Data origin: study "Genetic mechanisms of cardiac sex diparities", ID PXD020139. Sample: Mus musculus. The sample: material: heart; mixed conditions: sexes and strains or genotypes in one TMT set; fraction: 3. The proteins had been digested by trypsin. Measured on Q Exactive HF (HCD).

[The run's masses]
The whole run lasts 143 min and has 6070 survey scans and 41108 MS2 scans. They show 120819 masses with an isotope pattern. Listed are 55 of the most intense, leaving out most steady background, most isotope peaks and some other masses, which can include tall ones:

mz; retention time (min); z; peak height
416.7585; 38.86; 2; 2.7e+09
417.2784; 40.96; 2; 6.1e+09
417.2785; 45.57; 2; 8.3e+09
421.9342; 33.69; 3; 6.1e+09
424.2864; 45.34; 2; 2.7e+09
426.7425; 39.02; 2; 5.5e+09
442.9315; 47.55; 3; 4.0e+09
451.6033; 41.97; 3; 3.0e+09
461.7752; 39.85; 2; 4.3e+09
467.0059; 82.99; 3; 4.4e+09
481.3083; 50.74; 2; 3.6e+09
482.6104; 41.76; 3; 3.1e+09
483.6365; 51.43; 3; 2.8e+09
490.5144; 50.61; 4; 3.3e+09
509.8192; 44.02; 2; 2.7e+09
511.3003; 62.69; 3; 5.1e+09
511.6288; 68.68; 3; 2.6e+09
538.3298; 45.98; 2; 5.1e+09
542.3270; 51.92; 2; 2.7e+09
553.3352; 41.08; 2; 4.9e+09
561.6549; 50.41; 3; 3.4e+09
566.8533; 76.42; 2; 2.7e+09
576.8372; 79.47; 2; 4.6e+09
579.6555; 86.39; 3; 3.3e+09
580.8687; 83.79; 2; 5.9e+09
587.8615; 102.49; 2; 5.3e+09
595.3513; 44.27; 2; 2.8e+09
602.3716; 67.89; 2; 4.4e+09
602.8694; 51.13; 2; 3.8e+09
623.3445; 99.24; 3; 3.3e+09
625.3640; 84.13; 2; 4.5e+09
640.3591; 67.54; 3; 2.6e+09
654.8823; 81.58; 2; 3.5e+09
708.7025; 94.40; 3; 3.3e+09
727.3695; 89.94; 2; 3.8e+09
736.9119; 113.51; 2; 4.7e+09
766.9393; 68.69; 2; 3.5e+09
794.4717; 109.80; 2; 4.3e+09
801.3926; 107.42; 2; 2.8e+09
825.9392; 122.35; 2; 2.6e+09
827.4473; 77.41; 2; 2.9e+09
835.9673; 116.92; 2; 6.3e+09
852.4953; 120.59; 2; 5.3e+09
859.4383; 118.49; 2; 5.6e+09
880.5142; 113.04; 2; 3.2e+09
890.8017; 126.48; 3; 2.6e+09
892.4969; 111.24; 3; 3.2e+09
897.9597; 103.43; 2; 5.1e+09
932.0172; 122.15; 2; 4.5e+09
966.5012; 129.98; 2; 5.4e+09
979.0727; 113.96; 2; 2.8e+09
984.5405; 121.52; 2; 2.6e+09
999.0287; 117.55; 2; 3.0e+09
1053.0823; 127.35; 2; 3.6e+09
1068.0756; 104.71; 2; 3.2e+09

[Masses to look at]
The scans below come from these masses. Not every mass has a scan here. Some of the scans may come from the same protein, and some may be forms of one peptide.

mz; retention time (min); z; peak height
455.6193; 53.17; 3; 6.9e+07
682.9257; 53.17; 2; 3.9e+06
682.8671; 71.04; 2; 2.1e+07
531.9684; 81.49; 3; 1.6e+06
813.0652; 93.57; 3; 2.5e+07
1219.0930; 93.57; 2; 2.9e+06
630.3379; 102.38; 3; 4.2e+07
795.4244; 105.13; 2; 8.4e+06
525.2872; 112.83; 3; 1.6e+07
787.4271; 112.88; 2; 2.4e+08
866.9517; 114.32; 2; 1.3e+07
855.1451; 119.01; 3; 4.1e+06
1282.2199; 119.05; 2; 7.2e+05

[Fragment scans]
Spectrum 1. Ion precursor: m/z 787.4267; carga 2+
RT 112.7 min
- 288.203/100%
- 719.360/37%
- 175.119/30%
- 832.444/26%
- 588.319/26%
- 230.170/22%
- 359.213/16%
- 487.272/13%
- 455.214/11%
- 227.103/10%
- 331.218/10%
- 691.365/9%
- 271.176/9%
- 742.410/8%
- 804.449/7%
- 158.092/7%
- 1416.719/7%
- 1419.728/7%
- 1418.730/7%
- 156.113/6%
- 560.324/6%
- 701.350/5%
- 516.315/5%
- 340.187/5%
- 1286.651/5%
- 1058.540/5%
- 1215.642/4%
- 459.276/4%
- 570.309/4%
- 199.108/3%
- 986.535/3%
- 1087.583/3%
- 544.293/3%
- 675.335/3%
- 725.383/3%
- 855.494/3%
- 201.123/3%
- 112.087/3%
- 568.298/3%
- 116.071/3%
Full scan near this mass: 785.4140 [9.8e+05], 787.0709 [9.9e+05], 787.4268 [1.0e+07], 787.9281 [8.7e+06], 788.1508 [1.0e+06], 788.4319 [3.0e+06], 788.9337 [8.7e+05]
Assignment: (tmt)-EQTMLPELDLR [99%]
From: Titin (Ttn, A2ASS6)
Ion assignments:
175.119	y1
288.203	y2
516.315	y4
742.410	y6
855.494	y7
986.535	y8
1087.583	y9
544.293	y9^2+
1215.642	y10
359.213	b1
487.272	b2
588.319	b3
719.360	b4
832.444	b5
1058.540	b7
1286.651	b9
158.092	y1-NH3
271.176	y2-NH3
725.383	y6-NH3
570.309	b3-H2O
701.350	b4-H2O
331.218	a1
459.276	a2
560.324	a3
691.365	a4
804.449	a5
199.108	int. PE-CO
227.103	int. PE
340.187	int. LPE
455.214	int. PELD
568.298	int. PELDL
112.087	imm. R-NH3
230.170	whole tag

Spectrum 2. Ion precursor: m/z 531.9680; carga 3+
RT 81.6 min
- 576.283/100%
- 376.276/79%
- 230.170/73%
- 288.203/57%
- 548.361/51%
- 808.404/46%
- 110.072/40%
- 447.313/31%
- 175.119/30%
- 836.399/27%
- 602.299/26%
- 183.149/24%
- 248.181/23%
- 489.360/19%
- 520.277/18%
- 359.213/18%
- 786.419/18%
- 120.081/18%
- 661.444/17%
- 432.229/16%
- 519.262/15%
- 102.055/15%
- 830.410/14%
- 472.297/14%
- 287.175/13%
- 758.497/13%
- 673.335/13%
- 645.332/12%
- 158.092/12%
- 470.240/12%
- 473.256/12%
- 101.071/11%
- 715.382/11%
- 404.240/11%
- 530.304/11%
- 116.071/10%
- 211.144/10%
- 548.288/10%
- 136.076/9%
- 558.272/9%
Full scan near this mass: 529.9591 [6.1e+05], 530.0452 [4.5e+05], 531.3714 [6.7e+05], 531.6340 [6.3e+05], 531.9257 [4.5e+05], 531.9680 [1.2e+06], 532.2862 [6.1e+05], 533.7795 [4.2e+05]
Assignment: (tmt)-SDSGPYPLTAK(tmt) [99%]
From: Titin (Ttn, A2ASS6)
Ion assignments:
376.276	y1
447.313	y2
548.361	y3
661.444	y4
758.497	y5
432.229	b2
519.262	b3
576.283	b4
673.335	b5
836.399	b6
558.272	b4-H2O
548.288	a4
808.404	a6
183.149	int. PL-CO
211.144	int. PL
136.076	imm. Y
230.170	whole tag

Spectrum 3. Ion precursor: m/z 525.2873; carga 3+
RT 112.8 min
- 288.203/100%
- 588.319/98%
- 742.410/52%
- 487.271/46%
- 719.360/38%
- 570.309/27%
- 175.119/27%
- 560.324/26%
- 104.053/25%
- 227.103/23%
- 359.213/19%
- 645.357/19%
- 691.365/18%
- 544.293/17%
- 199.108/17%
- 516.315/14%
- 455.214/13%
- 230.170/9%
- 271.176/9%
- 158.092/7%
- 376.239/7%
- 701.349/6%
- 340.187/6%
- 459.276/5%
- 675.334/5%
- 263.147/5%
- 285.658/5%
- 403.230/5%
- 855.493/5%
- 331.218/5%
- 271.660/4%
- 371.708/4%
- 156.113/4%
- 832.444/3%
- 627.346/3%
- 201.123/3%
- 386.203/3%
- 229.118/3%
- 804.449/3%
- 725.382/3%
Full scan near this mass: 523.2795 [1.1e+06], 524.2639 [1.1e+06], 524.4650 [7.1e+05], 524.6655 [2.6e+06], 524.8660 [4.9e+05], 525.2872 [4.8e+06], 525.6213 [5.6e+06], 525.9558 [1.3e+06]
The same neutral mass as scan 1, in a different charge state and at about the same time. Shared peaks include scan 1's b4, b5, y1, y2, y4, y6, y7 and y9^2+.
Assignment: (tmt)-EQTMLPELDLR [99%]
From: Titin (Ttn, A2ASS6)
Ion assignments:
175.119	y1
288.203	y2
403.230	y3
516.315	y4
645.357	y5
742.410	y6
371.708	y6^2+
855.493	y7
544.293	y9^2+
359.213	b1
487.271	b2
588.319	b3
719.360	b4
832.444	b5
158.092	y1-NH3
271.176	y2-NH3
386.203	y3-NH3
627.346	y5-H2O
725.382	y6-NH3
570.309	b3-H2O
701.349	b4-H2O
331.218	a1
459.276	a2
560.324	a3
691.365	a4
804.449	a5
199.108	int. PE-CO
201.123	int. LD-CO
227.103	int. PE
229.118	int. LD
340.187	int. LPE
455.214	int. PELD
104.053	imm. M
230.170	whole tag

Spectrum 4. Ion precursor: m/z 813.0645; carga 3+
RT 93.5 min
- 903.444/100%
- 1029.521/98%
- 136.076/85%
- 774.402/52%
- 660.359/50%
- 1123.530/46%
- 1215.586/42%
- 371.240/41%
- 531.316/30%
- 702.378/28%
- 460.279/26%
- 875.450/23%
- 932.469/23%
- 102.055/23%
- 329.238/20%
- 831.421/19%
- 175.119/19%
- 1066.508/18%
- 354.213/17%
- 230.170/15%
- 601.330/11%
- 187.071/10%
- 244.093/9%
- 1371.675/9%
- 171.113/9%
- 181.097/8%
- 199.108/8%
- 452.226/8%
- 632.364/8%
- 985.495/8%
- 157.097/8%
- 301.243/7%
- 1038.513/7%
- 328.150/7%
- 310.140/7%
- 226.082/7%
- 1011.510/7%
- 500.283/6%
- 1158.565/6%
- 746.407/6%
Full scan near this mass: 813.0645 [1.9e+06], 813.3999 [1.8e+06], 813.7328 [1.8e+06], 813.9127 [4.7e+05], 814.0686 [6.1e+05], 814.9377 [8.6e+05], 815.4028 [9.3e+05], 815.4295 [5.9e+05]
Assignment: (tmt)-VMAENEYGVGEPTETTEPVR [99%]
From: Titin (Ttn, A2ASS6)
Ion assignments:
175.119	y1
371.240	y3
500.283	y4
601.330	y5
702.378	y6
831.421	y7
932.469	y8
1029.521	y9
1158.565	y10
1215.586	y11
1371.675	y13
329.238	b1
460.279	b2
531.316	b3
660.359	b4
774.402	b5
903.444	b6
1066.508	b7
1123.530	b8
354.213	y3-NH3
1011.510	y9-H2O
301.243	a1
632.364	a4
746.407	a5
875.450	a6
1038.513	a7
157.097	int. GV
171.113	int. PT-CO
181.097	int. PT-H2O
187.071	int. GE
199.108	int. PT
226.082	int. EN-H2O
244.093	int. EN
310.140	int. EPT-H2O
328.150	int. EPT
102.055	imm. E
136.076	imm. Y
230.170	whole tag

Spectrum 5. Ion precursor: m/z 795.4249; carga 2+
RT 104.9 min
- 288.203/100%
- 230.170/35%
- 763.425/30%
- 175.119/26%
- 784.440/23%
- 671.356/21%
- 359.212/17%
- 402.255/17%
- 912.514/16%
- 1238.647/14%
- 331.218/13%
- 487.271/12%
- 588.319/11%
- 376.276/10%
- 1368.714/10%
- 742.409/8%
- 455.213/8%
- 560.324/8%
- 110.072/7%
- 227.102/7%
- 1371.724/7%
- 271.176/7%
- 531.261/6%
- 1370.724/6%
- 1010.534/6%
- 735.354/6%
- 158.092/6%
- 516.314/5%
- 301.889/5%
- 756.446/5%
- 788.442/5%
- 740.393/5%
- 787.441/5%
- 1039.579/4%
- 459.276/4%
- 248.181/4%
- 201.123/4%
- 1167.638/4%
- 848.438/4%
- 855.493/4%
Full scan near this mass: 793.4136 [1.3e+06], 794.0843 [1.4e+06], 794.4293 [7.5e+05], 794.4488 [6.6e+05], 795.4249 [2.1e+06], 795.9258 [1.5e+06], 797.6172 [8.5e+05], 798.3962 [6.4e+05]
Compared with scan 3, the neutral mass is about 16.00 Da heavier. Recurring here: that scan's b1, b2, b3, y1, y2, y4, y6 and y7. Moved by the same mass: scan 3's b4 to 735.354, b5 to 848.438.
Assignment: (tmt)-EQTM(ox)LPELDLR [99%]
From: Titin (Ttn, A2ASS6)
Ion assignments:
175.119	y1
288.203	y2
516.314	y4
742.409	y6
855.493	y7
359.212	b1
487.271	b2
588.319	b3
735.354	b4
848.438	b5
158.092	y1-NH3
271.176	y2-NH3
1039.579	y9-CH4SO
1167.638	y10-CH4SO
671.356	b4-CH4SO
784.440	b5-CH4SO
1010.534	b7-CH4SO
1238.647	b9-CH4SO
331.218	a1
459.276	a2
560.324	a3
763.425	precursor-CH4SO^2+
227.102	int. PE
455.213	int. PELD
230.170	whole tag

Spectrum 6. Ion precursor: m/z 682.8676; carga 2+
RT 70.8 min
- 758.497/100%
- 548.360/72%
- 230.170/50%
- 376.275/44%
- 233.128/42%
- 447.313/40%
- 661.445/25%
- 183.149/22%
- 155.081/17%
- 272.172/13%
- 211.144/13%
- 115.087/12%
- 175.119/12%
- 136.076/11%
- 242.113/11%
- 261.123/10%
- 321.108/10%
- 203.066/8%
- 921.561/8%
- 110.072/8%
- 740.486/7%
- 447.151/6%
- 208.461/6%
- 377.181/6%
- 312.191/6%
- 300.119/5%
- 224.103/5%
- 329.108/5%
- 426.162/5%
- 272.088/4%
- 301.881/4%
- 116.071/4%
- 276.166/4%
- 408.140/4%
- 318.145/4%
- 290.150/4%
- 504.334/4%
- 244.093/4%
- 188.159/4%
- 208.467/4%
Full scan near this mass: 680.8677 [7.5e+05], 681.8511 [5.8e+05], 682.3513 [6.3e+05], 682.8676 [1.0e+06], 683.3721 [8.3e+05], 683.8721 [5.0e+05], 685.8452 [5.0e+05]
Against scan 2, this peptide measures about 229.16 Da lighter. The peaks in common include that scan's y1, y2, y3, y4 and y5. Shifted by that mass: that scan's b2 to 203.066.
Assignment: SDSGPYPLTAK(tmt) [99%]
From: Titin (Ttn, A2ASS6)
Ion assignments:
376.275	y1
447.313	y2
548.360	y3
661.445	y4
758.497	y5
921.561	y6
203.066	b2
740.486	y5-H2O
272.088	b3-H2O
329.108	b4-H2O
426.162	b5-H2O
155.081	int. GP
183.149	int. PL-CO
211.144	int. PL
224.103	int. SGP-H2O
233.128	int. PY-CO
242.113	int. SGP
261.123	int. PY
312.191	int. PLT
318.145	int. GPY
136.076	imm. Y
230.170	whole tag

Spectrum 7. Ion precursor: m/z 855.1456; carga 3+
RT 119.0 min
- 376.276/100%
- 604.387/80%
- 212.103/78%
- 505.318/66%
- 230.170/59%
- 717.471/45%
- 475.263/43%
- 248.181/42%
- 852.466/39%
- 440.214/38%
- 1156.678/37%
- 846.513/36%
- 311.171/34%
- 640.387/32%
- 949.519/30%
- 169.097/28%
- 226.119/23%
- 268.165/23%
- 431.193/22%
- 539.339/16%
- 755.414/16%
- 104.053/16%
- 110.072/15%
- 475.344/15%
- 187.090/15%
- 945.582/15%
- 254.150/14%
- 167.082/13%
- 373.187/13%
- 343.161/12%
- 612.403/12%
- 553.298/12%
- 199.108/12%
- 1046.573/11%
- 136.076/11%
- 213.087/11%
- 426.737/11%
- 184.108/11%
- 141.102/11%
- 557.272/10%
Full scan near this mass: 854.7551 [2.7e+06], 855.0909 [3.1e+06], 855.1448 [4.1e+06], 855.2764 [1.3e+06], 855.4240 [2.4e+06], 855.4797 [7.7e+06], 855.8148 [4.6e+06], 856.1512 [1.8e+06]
Assignment: ISAINDAGVGEPAVIPNVEIVEK(tmt) [90%]
From: Titin (Ttn, A2ASS6)
Ion assignments:
376.276	y1
505.318	y2
604.387	y3
717.471	y4
846.513	y5
945.582	y6
1156.678	y8
254.150	b3-H2O
268.165	int. PAV
311.171	int. PNV
343.161	int. IND
440.214	int. PNVE
553.298	int. PNVEI
230.170	whole tag

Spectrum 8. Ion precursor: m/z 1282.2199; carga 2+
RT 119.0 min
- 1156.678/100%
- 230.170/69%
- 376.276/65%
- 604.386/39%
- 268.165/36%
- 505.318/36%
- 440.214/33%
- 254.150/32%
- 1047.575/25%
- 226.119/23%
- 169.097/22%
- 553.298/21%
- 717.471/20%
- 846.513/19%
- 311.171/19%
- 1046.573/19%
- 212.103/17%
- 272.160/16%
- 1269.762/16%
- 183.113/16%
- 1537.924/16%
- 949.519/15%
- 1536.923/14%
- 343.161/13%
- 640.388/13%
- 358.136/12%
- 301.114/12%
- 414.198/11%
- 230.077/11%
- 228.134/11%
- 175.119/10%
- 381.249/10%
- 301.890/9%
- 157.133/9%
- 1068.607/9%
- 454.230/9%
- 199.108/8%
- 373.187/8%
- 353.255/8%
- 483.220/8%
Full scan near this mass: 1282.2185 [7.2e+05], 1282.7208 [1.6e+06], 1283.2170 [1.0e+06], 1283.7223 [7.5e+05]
The same neutral mass as scan 7, at another charge and at about the same time. Shared peaks include that scan's y1, y2, y3, y4, y5 and y8.
Assignment: ISAINDAGVGEPAVIPNVEIVEK(tmt) [90%]
From: Titin (Ttn, A2ASS6)
Ion assignments:
376.276	y1
505.318	y2
604.386	y3
717.471	y4
846.513	y5
1156.678	y8
1269.762	y9
1536.923	y12
272.160	b3
183.113	b2-H2O
254.150	b3-H2O
169.097	int. PA
212.103	int. PN
228.134	int. IN
230.077	int. ND
268.165	int. PAV
301.114	int. NDA
311.171	int. PNV
343.161	int. IND
358.136	int. NDAG
381.249	int. PAVI
414.198	int. AIND
440.214	int. PNVE
553.298	int. PNVEI
230.170	whole tag
1537.924	y12 13C

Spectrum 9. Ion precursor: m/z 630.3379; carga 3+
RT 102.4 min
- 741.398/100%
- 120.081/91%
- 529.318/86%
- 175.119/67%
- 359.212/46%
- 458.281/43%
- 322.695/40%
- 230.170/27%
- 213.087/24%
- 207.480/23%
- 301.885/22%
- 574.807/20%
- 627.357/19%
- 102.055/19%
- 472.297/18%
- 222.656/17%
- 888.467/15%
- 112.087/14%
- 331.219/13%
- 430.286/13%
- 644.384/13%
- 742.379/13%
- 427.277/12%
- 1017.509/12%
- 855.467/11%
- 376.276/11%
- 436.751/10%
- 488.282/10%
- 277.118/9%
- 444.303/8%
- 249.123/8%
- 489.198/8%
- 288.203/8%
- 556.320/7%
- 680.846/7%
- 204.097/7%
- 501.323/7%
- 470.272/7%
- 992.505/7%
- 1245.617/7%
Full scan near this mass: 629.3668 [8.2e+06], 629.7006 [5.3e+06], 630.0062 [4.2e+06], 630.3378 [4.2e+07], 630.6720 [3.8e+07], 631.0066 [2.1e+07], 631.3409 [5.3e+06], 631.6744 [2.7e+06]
Assignment: (tmt)-EVAPDFELDAELRR [99%]
From: Titin (Ttn, A2ASS6)
Ion assignments:
175.119	y1
331.219	y2
444.303	y3
222.656	y3^2+
644.384	y5
322.695	y5^2+
436.751	y7^2+
574.807	y9^2+
680.846	y11^2+
359.212	b1
458.281	b2
529.318	b3
741.398	b5
888.467	b6
1017.509	b7
1245.617	b9
427.277	y3-NH3
556.320	y4-NH3
627.357	y5-NH3
742.379	y6-NH3
855.467	y7-NH3
430.286	a2
501.323	a3
213.087	int. PD
249.123	int. FE-CO
277.118	int. FE
470.272	int. AELR
489.198	int. PDFE
102.055	imm. E
112.087	imm. R-NH3
120.081	imm. F
230.170	whole tag

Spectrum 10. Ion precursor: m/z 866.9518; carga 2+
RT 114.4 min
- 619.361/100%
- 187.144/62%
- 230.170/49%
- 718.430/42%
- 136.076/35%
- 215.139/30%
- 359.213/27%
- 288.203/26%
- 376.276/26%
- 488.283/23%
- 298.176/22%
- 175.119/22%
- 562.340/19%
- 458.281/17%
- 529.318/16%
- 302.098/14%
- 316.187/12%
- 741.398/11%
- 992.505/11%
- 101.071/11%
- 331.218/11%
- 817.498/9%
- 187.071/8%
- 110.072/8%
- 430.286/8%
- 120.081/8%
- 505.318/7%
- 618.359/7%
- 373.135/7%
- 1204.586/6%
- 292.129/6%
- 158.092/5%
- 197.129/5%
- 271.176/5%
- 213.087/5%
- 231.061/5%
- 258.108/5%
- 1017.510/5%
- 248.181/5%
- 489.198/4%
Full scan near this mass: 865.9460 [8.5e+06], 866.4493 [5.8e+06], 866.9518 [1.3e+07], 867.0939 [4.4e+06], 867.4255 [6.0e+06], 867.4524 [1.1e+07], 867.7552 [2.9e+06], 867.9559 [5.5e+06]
Compared with scan 9, this peptide measures about 156.10 Da lighter. The peaks in common include scan 9's b1, b2, b3, b5, b7 and y1. Moved by the same mass: scan 9's y3 to 288.203 (y2 here), y5 to 488.283 (y4 here).
Assignment: (tmt)-EVAPDFELDAELR [99%]
From: Titin (Ttn, A2ASS6)
Ion assignments:
175.119	y1
288.203	y2
488.283	y4
992.505	y8
1204.586	y10
359.213	b1
458.281	b2
529.318	b3
741.398	b5
1017.510	b7
158.092	y1-NH3
271.176	y2-NH3
331.218	a1
430.286	a2
489.198	int. PDFE
120.081	imm. F
230.170	whole tag

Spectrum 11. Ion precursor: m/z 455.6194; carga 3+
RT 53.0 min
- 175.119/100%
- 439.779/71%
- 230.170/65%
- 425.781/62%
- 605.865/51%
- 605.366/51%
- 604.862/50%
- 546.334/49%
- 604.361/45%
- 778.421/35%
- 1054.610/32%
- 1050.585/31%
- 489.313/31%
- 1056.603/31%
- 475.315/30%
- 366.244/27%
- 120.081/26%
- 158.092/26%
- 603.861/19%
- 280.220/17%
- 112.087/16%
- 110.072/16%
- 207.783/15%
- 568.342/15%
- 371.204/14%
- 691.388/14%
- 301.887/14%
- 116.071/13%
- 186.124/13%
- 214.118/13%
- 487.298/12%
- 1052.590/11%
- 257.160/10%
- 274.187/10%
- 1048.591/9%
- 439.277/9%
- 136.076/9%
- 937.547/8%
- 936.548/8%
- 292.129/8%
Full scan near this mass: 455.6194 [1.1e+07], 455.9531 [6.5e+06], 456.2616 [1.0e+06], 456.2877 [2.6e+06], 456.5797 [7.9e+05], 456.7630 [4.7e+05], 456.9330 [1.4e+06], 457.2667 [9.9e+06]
Assignment: (tmt)-K(tmt)SGFVNVR [99%]
From: Titin (Ttn, A2ASS6)
Ion assignments:
175.119	y1
274.187	y2
487.298	y4
691.388	y6
778.421	y7
366.244	b3^2+
439.779	b4^2+
489.313	b5^2+
546.334	b6^2+
158.092	y1-NH3
257.160	y2-NH3
371.204	y3-NH3
292.129	int. SGF
112.087	imm. R-NH3
120.081	imm. F
230.170	whole tag

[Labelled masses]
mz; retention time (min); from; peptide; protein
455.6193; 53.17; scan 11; (tmt)-K(tmt)SGFVNVR; Ttn
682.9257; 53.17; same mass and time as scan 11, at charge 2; (tmt)-K(tmt)SGFVNVR; Ttn
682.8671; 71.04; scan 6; SDSGPYPLTAK(tmt); Ttn
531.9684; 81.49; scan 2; (tmt)-SDSGPYPLTAK(tmt); Ttn
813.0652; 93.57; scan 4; (tmt)-VMAENEYGVGEPTETTEPVR; Ttn
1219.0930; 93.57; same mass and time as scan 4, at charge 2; (tmt)-VMAENEYGVGEPTETTEPVR; Ttn
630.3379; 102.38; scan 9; (tmt)-EVAPDFELDAELRR; Ttn
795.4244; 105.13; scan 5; (tmt)-EQTM(ox)LPELDLR; Ttn
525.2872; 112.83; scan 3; (tmt)-EQTMLPELDLR; Ttn
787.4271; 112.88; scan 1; (tmt)-EQTMLPELDLR; Ttn
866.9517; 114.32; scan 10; (tmt)-EVAPDFELDAELR; Ttn
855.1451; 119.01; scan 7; ISAINDAGVGEPAVIPNVEIVEK(tmt); Ttn
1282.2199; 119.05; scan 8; ISAINDAGVGEPAVIPNVEIVEK(tmt); Ttn

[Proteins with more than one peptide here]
- Scans 1, 2, 3, 4, 5, 6, 7, 8, 9, 10 and 11: 7 peptides of Titin (Ttn, A2ASS6). These scans cover residues 22537-22573, 22645-22652, 22730-22749, 22847-22857 and 22920-22930 of its 35213 residues.